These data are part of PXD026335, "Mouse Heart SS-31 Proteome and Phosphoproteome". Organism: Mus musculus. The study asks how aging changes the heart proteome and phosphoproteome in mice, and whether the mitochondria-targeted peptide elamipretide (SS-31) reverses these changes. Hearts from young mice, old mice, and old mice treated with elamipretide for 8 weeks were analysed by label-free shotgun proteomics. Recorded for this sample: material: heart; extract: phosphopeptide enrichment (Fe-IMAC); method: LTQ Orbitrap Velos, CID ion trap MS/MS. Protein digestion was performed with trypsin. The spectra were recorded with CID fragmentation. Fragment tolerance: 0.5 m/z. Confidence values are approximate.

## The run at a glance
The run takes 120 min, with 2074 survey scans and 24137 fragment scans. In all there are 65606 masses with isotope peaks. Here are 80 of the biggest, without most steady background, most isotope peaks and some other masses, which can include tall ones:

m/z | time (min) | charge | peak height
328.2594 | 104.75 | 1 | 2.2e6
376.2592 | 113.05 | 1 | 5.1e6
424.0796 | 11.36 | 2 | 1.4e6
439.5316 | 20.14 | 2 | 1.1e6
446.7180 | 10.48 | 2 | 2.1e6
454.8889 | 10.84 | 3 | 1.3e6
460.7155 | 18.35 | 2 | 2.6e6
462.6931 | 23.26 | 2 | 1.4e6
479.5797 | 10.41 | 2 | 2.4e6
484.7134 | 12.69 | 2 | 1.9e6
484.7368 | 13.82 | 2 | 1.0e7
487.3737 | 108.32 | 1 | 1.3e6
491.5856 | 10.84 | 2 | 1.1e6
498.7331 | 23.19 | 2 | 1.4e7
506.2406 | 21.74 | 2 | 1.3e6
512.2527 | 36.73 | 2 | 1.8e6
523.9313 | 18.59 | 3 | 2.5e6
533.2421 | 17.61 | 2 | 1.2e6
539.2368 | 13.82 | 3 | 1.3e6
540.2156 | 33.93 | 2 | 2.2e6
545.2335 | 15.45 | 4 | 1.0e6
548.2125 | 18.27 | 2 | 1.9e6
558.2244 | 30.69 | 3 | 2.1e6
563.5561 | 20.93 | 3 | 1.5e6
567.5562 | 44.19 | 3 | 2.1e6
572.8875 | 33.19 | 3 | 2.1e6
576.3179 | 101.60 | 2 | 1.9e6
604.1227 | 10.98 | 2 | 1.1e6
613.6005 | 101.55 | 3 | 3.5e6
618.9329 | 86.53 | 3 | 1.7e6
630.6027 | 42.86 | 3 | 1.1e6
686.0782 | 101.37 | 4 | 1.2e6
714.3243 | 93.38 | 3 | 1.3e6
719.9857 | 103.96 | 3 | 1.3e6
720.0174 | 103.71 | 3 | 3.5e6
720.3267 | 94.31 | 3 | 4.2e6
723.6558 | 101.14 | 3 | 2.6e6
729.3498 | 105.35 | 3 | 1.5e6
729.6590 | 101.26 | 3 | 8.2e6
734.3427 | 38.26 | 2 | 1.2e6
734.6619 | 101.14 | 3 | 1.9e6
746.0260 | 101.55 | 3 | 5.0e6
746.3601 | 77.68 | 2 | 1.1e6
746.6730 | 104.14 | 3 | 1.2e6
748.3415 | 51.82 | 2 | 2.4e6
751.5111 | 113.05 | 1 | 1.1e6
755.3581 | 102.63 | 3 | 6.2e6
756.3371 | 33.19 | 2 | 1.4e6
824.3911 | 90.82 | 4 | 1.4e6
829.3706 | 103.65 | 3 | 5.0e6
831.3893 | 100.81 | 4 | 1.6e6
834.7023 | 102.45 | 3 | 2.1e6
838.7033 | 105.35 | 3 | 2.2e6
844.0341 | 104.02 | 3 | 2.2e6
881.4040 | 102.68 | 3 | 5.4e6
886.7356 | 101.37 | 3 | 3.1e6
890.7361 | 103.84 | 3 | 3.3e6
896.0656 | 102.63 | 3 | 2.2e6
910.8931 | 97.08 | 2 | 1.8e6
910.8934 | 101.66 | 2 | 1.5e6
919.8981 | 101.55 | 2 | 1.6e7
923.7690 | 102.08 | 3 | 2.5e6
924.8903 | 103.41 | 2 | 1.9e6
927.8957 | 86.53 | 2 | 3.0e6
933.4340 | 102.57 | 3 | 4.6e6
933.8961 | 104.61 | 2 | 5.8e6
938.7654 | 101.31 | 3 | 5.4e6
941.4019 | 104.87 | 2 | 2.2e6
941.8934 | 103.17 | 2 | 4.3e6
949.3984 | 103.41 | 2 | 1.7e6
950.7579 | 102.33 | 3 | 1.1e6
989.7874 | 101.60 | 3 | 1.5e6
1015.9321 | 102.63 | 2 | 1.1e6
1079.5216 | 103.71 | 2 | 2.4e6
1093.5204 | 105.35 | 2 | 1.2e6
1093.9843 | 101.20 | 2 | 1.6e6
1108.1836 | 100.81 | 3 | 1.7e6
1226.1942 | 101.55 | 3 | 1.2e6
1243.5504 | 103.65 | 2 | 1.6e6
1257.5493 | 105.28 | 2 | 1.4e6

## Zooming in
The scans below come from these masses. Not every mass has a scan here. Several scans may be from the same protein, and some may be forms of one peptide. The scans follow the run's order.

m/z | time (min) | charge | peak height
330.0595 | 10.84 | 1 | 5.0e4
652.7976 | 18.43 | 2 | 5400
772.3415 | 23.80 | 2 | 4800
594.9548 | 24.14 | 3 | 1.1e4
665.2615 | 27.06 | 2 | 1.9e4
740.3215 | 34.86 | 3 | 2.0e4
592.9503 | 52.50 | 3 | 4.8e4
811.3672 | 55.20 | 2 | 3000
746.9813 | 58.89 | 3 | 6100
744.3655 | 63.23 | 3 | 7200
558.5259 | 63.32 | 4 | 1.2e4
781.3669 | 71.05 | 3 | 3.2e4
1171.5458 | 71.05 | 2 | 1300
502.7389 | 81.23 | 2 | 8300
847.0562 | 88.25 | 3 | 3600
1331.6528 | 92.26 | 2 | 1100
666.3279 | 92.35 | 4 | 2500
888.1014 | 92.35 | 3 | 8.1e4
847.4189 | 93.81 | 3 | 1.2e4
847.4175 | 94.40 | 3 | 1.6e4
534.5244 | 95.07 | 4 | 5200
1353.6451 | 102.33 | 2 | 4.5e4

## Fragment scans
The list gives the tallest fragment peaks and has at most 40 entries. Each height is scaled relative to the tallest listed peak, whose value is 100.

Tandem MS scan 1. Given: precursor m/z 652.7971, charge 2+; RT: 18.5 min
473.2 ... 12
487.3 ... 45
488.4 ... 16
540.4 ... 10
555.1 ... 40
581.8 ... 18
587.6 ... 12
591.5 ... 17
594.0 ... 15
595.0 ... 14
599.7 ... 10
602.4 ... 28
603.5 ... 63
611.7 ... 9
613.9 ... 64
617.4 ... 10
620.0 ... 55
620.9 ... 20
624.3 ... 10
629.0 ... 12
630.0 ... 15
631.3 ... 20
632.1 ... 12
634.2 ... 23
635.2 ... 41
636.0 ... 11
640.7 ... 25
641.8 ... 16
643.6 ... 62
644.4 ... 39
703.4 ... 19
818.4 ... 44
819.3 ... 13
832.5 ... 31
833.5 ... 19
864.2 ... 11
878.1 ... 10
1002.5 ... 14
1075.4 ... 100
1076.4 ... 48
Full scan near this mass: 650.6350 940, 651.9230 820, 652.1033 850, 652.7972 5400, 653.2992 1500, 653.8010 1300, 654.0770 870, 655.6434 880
Candidate: TKY[Phospho]ETDAIQR
P(correct): 0.98
Lower-ranked matches: none found
Fragment matches: 1075.4 (y8) | 643.6 (precursor-H2O^2) | 1076.4 (y8 13C) | 487.3 (y4) | 818.4 (b6) | 832.5 (y7) | 602.4 (y5) | 703.4 (y6) | 833.5 (y7 13C) | 488.4 (y4 13C) | 1002.5 (b8) | 819.3 (b6 13C) | 473.2 (b3)

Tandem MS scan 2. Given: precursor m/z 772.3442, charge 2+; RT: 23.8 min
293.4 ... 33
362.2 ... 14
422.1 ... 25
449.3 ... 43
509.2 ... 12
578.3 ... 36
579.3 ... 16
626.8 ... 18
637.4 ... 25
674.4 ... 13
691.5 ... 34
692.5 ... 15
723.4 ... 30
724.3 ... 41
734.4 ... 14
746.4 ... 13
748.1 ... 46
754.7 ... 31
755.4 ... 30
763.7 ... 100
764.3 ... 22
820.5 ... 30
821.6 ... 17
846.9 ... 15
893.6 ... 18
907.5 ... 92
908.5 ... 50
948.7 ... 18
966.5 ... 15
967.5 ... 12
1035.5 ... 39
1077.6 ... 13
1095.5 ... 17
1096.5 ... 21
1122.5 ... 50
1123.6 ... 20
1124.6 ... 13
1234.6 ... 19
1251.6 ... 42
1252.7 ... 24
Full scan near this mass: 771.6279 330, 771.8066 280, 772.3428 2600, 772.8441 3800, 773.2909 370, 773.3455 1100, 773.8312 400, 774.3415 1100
Candidate: YEESQSELESSQK
P(correct): 0.99
Lower-ranked matches: none found
Fragment matches: 763.7 (precursor-H2O^2) | 907.5 (y8) | 1122.5 (y10) | 908.5 (y8 13C) | 449.3 (y4) | 1251.6 (y11) | 724.3 (b6) | 1035.5 (y9) | 578.3 (y5) | 691.5 (y6) | 820.5 (y7) | 422.1 (b3) | 637.4 (b5) | 1252.7 (y11 13C) | 764.3 (precursor-NH3^2) | 1123.6 (y10 13C) | 1234.6 (y11-NH3) | 1095.5 (b9) | 821.6 (y7 13C) | 579.3 (y5 13C) | 966.5 (b8) | 692.5 (y6 13C) | 362.2 (y3) | 674.4 (y6-NH3) | 509.2 (b4)

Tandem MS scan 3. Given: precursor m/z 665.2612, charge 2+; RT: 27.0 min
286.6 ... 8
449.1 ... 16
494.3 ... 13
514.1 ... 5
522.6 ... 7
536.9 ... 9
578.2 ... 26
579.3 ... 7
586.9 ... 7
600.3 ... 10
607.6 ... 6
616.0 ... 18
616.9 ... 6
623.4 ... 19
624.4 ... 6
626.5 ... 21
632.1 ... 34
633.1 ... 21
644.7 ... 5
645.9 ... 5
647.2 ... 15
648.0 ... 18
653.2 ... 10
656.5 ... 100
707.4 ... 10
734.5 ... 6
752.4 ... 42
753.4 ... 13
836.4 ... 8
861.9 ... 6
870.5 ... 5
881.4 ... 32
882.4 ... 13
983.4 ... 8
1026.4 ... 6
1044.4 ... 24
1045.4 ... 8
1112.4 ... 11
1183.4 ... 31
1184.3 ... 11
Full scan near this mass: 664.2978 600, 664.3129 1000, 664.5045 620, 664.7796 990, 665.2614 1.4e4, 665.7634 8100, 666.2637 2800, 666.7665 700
Candidate: [Formyl]-EQYEEEM[Oxidation]EAK
P(correct): 0.90
Lower-ranked matches: none found
Fragment matches: 656.5 (precursor-H2O^2) | 752.4 (y6) | 881.4 (y7) | 1183.4 (b9) | 578.2 (b4) | 1044.4 (y8) | 623.4 (y5) | 449.1 (b3) | 494.3 (y4) | 882.4 (y7 13C) | 753.4 (y6 13C) | 1112.4 (b8) | 1184.3 (b9 13C) | 707.4 (b5) | 1045.4 (y8 13C) | 836.4 (b6) | 983.4 (b7) | 586.9 (y9^2) | 579.3 (b4 13C) | 522.6 (y8^2) | 1026.4 (y8-H2O) | 624.4 (y5 13C) | 734.5 (y6-H2O)

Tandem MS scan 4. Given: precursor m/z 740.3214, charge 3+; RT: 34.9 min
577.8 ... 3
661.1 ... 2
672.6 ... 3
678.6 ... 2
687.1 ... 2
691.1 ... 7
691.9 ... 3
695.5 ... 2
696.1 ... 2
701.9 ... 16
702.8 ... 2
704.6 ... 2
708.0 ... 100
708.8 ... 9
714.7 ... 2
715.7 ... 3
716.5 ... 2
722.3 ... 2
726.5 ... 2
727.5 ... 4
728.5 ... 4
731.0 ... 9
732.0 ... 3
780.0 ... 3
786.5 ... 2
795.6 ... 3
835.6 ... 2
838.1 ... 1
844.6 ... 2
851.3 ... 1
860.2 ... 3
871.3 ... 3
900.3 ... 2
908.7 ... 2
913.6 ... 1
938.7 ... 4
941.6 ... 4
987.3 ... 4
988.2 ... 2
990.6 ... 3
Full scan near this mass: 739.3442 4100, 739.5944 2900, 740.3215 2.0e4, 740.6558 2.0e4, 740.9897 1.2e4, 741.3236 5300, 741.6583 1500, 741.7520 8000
Candidate: [Gln->pyro-Glu]-QKYEESQSELES[Phospho]SQKEAR
P(correct): 0.30
Lower-ranked matches: [Gln->pyro-Glu]-QKYEESQSELESS[Phospho]QKEAR (prob. 0.30); [Gln->pyro-Glu]-QKYEESQS[Phospho]ELESSQKEAR (prob. 0.15); [Gln->pyro-Glu]-QKYEES[Phospho]QSELESSQKEAR (prob. 0.10)
Fragment matches (first sequence): 708.0 (precursor-H3PO4^3) | 731.0 (y13-H3PO4^2) | 938.7 (b16-H3PO4^2) | 941.6 (y16-H3PO4^2) | 990.6 (y16^2) | 780.0 (y13^2)

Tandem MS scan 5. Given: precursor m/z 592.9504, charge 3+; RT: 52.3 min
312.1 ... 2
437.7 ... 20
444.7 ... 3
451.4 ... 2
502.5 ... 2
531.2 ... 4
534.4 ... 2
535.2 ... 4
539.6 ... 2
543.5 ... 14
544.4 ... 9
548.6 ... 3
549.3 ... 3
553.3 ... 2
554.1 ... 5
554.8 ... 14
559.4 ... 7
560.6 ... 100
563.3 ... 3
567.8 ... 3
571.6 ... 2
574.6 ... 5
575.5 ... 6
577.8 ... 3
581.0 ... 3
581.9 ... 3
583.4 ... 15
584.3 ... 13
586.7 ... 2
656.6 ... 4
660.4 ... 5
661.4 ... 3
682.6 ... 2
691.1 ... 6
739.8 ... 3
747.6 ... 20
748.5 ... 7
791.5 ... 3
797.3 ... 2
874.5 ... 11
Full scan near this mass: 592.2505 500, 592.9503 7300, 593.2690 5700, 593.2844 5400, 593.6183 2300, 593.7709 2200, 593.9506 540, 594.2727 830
Candidate: GKLS[Phospho]YTQQMEDLKR
P(correct): 0.80
Lower-ranked matches: GKLSYT[Phospho]QQMEDLKR (prob. 0.20)
Fragment matches (first sequence): 560.6 (precursor-H3PO4^3) | 747.6 (y12-H3PO4^2) | 559.4 (b9^2) | 691.1 (y11-H3PO4^2) | 660.4 (y5) | 656.6 (y10^2) | 791.5 (y6) | 444.7 (b8-H3PO4^2)

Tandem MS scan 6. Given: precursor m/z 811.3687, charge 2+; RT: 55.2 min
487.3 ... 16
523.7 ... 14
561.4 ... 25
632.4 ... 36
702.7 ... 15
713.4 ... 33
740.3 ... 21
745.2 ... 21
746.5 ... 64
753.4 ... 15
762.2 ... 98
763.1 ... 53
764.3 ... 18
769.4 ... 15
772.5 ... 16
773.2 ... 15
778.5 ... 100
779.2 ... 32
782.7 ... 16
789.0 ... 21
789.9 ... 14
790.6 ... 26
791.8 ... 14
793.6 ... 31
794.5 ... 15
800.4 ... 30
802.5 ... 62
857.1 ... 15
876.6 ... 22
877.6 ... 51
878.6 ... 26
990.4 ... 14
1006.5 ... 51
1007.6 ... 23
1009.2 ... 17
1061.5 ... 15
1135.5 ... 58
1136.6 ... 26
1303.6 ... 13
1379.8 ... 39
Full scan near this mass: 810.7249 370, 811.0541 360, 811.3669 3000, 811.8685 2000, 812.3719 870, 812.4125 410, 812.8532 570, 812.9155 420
Candidate: LEDEEEMNAELTAK
P(correct): 0.99
Lower-ranked matches: none found
Fragment matches: 746.5 (y7) | 802.5 (precursor-H2O^2) | 1135.5 (y10) | 877.6 (y8) | 1006.5 (y9) | 1379.8 (y12) | 632.4 (y6) | 878.6 (y8 13C) | 1136.6 (y10 13C) | 561.4 (y5) | 1007.6 (y9 13C) | 876.6 (b7) | 745.2 (b6) | 487.3 (b4) | 1061.5 (b9) | 990.4 (b8) | 1303.6 (b11)

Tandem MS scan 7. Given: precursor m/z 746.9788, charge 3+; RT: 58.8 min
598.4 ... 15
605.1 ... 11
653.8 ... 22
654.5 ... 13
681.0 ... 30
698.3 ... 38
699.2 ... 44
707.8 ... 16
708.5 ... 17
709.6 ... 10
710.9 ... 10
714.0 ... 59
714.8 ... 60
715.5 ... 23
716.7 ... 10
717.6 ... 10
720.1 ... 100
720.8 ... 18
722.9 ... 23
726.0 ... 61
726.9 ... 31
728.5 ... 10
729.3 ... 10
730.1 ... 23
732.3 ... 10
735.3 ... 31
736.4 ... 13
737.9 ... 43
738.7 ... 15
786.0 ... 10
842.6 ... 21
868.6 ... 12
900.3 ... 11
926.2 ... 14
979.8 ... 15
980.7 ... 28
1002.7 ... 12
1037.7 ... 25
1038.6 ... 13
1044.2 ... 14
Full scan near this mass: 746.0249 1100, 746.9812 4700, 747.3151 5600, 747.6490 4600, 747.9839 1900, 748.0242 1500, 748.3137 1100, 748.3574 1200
Candidate: [Formyl]-HDC[Carbamidomethyl]DLLREQYEEEM[Oxidation]EAK
P(correct): 0.40
Lower-ranked matches: none found
Fragment matches: 735.3 (b11-H2O^2 or y6-NH3) | 1037.7 (y16^2) | 842.6 (y13^2) | 598.4 (b9^2) | 900.3 (y14^2) | 729.3 (y11^2) | 786.0 (y12^2)

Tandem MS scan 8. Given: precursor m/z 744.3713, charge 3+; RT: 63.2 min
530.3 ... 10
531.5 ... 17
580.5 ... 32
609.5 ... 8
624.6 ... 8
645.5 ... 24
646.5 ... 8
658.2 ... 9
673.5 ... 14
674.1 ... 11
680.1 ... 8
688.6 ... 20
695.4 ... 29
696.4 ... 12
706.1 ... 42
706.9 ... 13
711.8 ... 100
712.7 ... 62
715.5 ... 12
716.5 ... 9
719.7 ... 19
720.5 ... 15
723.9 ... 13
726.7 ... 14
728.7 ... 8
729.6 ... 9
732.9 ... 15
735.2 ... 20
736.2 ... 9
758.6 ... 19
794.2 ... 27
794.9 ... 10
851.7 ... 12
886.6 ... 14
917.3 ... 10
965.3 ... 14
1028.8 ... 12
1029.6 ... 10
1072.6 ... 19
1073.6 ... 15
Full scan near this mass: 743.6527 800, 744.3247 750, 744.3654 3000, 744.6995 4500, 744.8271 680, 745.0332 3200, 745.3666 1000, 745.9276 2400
Candidate: KKHADS[Phospho]VAELGEQIDNLQR
P(correct): 0.90
Lower-ranked matches: none found
Fragment matches: 711.8 (precursor-H3PO4^3) | 580.5 (b10^2 or b5) | 794.2 (b14^2) | 645.5 (y5) | 688.6 (b13-H3PO4^2) | 758.6 (y6) | 1072.6 (y9) | 531.5 (b10-H3PO4^2) | 1073.6 (y9 13C) | 886.6 (y7) | 965.3 (b17^2) | 673.5 (b12^2) | 851.7 (b15^2) | 530.3 (y4) | 658.2 (y11^2) | 624.6 (b12-H3PO4^2) | 646.5 (y5 13C)

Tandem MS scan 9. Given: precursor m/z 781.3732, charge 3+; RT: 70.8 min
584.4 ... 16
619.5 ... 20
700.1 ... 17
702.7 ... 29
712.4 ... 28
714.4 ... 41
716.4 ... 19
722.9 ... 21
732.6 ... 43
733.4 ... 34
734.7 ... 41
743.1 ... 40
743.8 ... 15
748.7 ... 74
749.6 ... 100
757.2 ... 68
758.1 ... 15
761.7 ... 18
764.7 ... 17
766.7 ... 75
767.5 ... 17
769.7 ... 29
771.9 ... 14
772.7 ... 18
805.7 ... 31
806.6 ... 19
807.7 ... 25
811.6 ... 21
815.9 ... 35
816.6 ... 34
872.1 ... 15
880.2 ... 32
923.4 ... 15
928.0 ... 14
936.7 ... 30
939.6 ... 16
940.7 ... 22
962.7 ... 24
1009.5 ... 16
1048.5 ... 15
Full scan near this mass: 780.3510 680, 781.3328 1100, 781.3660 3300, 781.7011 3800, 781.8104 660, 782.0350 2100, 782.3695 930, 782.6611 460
Candidate: NDLQLQVQAEQDNLNDAEER
P(correct): 0.90
Lower-ranked matches: none found
Fragment matches: 766.7 (y13^2) | 815.9 (y14^2) | 880.2 (y15^2) | 805.7 (b14^2) | 936.7 (y16^2) | 702.7 (y12^2) | 712.4 (b6) | 811.6 (b7) | 619.5 (y5) | 716.4 (y6-NH3) | 939.6 (b8) | 584.4 (b5)

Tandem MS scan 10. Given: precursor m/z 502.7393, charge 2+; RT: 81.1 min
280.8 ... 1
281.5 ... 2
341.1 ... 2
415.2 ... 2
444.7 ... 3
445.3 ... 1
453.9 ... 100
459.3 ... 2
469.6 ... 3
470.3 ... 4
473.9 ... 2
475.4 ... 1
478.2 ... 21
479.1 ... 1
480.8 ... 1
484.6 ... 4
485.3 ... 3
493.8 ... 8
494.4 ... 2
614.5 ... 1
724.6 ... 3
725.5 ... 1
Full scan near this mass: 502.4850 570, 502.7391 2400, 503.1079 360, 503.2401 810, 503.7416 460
Candidate: S[Phospho]LSTELFK
P(correct): 0.35
Lower-ranked matches: S[Phospho]LSTEIFK (prob. 0.35); SLS[Phospho]TELFK (prob. 0.05)
Fragment matches (first sequence): 453.9 (precursor-H3PO4^2) | 493.8 (precursor-H2O^2) | 469.6 (b4) | 724.6 (y6) | 725.5 (y6 13C)

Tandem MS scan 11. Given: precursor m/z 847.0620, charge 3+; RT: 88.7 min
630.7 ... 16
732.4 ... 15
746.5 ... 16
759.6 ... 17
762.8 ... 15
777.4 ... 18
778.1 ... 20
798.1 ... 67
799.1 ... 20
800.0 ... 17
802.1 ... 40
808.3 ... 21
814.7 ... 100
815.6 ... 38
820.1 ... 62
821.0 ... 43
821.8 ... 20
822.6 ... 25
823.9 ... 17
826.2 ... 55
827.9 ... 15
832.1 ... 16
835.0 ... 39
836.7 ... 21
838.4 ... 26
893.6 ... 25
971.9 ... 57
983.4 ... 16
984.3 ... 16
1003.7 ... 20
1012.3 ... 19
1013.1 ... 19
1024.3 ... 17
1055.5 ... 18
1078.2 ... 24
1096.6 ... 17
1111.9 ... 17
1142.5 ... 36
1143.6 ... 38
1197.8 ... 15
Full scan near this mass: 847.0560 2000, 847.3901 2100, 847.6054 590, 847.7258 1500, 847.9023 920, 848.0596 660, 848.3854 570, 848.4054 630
Candidate: [Formyl]-VKEMTERLEDEEEM[Oxidation]NAELTAK
P(correct): 0.35
Lower-ranked matches: none found
Fragment matches: 1142.5 (y19^2) | 893.6 (y8) | 1078.2 (y18^2) | 759.6 (b12^2) | 823.9 (b13^2) | 746.5 (y7 or b6) | 762.8 (y13^2)

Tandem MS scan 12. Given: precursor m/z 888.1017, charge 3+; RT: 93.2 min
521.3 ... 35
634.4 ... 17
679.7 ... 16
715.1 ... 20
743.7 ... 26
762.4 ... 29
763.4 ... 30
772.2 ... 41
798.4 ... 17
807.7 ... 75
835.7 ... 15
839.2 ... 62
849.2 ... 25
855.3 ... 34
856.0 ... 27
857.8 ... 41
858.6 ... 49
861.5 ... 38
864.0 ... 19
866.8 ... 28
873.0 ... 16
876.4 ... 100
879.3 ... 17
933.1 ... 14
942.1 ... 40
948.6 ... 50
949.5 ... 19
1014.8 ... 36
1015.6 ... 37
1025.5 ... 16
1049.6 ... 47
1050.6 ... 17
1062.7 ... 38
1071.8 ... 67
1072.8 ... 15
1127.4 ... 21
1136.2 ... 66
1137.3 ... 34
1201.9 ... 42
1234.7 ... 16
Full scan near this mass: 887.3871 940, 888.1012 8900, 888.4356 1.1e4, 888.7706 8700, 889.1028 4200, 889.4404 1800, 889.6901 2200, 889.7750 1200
Candidate: ELEEISERLEEAGGATSVQIEMNK
P(correct): 0.99
Lower-ranked matches: none found
Fragment matches: 807.7 (b15^2 or y22^3) | 1071.8 (b20^2) | 1136.2 (b21^2) | 839.2 (y16^2) | 948.6 (y8) | 1049.6 (y9) | 1201.9 (b22^2) | 857.8 (b16^2) | 772.2 (b14^2) | 861.5 (y7) | 521.3 (y4) | 762.4 (y6) | 743.7 (b13^2) | 715.1 (b12^2) | 949.5 (y8 13C) | 798.4 (b15-H2O^2) | 1050.6 (y9 13C) | 634.4 (y5) | 1234.7 (y12) | 679.7 (b11^2)

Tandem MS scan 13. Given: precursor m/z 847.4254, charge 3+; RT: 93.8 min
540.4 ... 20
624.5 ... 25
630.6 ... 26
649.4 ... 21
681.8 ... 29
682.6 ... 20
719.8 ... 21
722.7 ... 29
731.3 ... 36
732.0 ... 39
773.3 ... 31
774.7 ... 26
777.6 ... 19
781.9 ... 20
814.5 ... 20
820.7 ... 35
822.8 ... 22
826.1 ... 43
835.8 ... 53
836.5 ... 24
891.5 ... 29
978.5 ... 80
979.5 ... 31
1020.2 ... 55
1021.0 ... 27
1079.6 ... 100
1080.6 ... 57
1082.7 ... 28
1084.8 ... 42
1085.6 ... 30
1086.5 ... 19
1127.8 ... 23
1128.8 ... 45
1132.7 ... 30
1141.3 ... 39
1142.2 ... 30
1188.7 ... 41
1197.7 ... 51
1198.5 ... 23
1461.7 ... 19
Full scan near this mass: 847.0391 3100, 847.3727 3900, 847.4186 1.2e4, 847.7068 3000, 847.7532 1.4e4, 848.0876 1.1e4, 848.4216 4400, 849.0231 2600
Candidate: [Formyl]-EKSEFKLELDDVTSNM[Oxidation]EQIIK
P(correct): 0.55
Lower-ranked matches: EKS[Formyl]EFKLELDDVTSNM[Oxidation]EQIIK (prob. 0.05)
Fragment matches (first sequence): 1079.6 (y9) | 978.5 (y8) | 1080.6 (y9 13C) | 1020.2 (y17^2) | 1197.7 (b20^2) | 826.1 (y14^2) | 1084.8 (y18^2 or b18^2) | 1188.7 (b20-H2O^2) | 1141.3 (b19^2) | 731.3 (b12^2) | 979.5 (y8 13C) | 1132.7 (b9) | 722.7 (b12-H2O^2) | 681.8 (b11^2) | 891.5 (y7) | 630.6 (y5) | 624.5 (b10^2) | 649.4 (b5) | 540.4 (y9^2) | 781.9 (b13^2) | 1461.7 (b12) | 777.6 (y6 or b6)

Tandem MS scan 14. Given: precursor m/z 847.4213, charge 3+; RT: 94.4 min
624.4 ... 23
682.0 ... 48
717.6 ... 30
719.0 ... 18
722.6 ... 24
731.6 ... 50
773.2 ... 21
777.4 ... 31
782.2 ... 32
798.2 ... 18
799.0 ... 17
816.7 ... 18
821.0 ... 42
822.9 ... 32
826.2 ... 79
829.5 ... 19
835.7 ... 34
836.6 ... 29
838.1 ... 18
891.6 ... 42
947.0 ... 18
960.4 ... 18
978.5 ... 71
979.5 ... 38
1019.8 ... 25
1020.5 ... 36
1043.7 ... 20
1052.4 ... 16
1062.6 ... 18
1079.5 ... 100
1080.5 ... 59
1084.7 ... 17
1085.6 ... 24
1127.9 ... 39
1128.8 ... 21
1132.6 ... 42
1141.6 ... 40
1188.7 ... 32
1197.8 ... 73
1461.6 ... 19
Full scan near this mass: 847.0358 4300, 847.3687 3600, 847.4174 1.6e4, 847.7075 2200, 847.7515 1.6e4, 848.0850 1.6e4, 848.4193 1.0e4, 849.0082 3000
Candidate: [Formyl]-EKSEFKLELDDVTSNM[Oxidation]EQIIK
P(correct): 0.55
Lower-ranked matches: none found
Fragment matches: 1079.5 (y9) | 826.2 (y14^2) | 1197.8 (b20^2) | 978.5 (y8) | 1080.5 (y9 13C) | 731.6 (b12^2) | 682.0 (b11^2) | 891.6 (y7) | 1132.6 (b9) | 1127.9 (y19^2) | 979.5 (y8 13C) | 1020.5 (b17^2 or y17^2) | 782.2 (b13^2) | 1188.7 (b20-H2O^2) | 777.4 (y6 or b6) | 722.6 (b12-H2O^2) | 624.4 (b10^2) | 773.2 (b13-H2O^2) | 1461.6 (b12) | 960.4 (y8-H2O) | 1062.6 (y9-NH3) | 1084.7 (b18^2 or y18^2)

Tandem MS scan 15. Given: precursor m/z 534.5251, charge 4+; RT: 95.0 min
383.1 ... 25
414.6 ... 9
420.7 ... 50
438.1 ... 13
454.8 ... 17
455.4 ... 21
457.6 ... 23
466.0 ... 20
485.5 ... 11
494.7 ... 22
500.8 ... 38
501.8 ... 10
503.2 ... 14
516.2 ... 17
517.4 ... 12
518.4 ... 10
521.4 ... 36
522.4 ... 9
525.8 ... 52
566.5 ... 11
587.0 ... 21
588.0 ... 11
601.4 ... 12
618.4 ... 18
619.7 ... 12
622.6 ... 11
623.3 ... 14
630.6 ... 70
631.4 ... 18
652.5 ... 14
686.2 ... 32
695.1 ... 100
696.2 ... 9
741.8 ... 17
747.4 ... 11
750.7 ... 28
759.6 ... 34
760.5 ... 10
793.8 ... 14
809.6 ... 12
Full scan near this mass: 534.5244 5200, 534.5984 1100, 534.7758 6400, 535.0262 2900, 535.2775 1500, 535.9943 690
Candidate: [Formyl]-LKNAYEESLEHLETFKR
P(correct): 0.80
Lower-ranked matches: none found
Fragment matches: 695.1 (y11^2) | 630.6 (y10^2) | 420.7 (y10^3) | 759.6 (y12^2) | 455.4 (b4) | 587.0 (y9^2) | 466.0 (y7^2) | 618.4 (b5) | 601.4 (b5-NH3) | 747.4 (b6)

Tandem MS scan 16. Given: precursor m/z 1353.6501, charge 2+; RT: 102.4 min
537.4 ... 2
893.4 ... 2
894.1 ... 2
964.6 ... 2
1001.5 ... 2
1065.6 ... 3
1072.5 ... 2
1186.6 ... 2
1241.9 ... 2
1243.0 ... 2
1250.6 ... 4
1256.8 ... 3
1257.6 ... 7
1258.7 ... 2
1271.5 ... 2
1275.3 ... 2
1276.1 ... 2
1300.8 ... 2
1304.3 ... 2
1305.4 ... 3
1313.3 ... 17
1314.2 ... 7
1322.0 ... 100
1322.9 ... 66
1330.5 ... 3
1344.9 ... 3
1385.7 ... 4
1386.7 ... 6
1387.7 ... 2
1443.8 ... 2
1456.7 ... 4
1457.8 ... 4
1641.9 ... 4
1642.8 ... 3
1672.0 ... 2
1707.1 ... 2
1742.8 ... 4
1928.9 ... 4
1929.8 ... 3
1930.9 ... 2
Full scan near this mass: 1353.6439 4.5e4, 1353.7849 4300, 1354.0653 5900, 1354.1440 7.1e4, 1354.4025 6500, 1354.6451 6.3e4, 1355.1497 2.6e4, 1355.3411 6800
Candidate: [Formyl]-ELEEISERLEEAGGATSVQIEM[Oxidation]NK
P(correct): 0.35
Lower-ranked matches: none found
Fragment matches: 1322.0 (y13) | 1322.9 (y13 13C) | 1385.7 (b11) | 1250.6 (y12) | 1457.8 (b12 13C) | 1928.9 (b18) | 1742.8 (b16) | 1456.7 (b12) | 1641.9 (b15) | 1642.8 (b15 13C) | 1065.6 (y9) | 1256.8 (b10) | 1344.9 (precursor-H2O^2) | 1929.8 (b18 13C) | 964.6 (y8) | 537.4 (y4)

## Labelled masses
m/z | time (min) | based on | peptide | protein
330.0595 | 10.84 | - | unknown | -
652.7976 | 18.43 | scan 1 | TKY[Phospho]ETDAIQR | Myh6 (or a close relative)
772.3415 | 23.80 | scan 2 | YEESQSELESSQK | Myh6 (or a close relative)
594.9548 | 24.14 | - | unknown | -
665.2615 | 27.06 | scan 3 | [Formyl]-EQYEEEM[Oxidation]EAK | Myh6
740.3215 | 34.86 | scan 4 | [Gln->pyro-Glu]-QKYEESQSELES[Phospho]SQKEAR (site uncertain) | Myh6 (or a close relative)
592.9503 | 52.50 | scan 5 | GKLS[Phospho]YTQQMEDLKR (site uncertain) | Myh6
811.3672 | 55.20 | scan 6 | LEDEEEMNAELTAK | Myh6 (or a close relative)
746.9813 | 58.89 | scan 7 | [Formyl]-HDC[Carbamidomethyl]DLLREQYEEEM[Oxidation]EAK (only a guess) | Myh6, if the peptide is right
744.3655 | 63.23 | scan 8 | KKHADS[Phospho]VAELGEQIDNLQR | Myh6 (or a close relative)
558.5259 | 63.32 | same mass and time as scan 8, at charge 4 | KKHADS[Phospho]VAELGEQIDNLQR | Myh6 (or a close relative)
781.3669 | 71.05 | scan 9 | NDLQLQVQAEQDNLNDAEER | Myh6
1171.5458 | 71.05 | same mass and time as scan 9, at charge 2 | NDLQLQVQAEQDNLNDAEER | Myh6
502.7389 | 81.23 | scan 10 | S[Phospho]LSTELFK (only a guess) | Myh6 (or a close relative), if the peptide is right
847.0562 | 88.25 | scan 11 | [Formyl]-VKEMTERLEDEEEM[Oxidation]NAELTAK (only a guess) | Myh6 (or a close relative), if the peptide is right
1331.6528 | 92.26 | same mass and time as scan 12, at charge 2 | ELEEISERLEEAGGATSVQIEMNK | Myh6 (or a close relative)
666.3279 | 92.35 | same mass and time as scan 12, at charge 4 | ELEEISERLEEAGGATSVQIEMNK | Myh6 (or a close relative)
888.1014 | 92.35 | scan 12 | ELEEISERLEEAGGATSVQIEMNK | Myh6 (or a close relative)
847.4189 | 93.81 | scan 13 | [Formyl]-EKSEFKLELDDVTSNM[Oxidation]EQIIK (uncertain) | Myh6 (or a close relative), if the peptide is right
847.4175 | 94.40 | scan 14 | [Formyl]-EKSEFKLELDDVTSNM[Oxidation]EQIIK (uncertain) | Myh6 (or a close relative), if the peptide is right
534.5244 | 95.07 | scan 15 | [Formyl]-LKNAYEESLEHLETFKR (uncertain) | Myh6 (or a close relative), if the peptide is right
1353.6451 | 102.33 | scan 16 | [Formyl]-ELEEISERLEEAGGATSVQIEM[Oxidation]NK (only a guess) | Myh6 (or a close relative), if the peptide is right

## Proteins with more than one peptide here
- Scans 1, 2, 3, 4, 5, 6, 8, 9 and 12: 9 peptides of Myosin-6 (Myh6, Q02566). These scans cover residues 887-906, 928-941, 1144-1167, 1196-1214, 1306-1319, 1347-1356, 1375-1384 and 1460-1477 of its 1938 residues. 6 of the peptides could also come from a close relative. Scans 7, 10, 11, 13, 14, 15 and 16 may belong here too.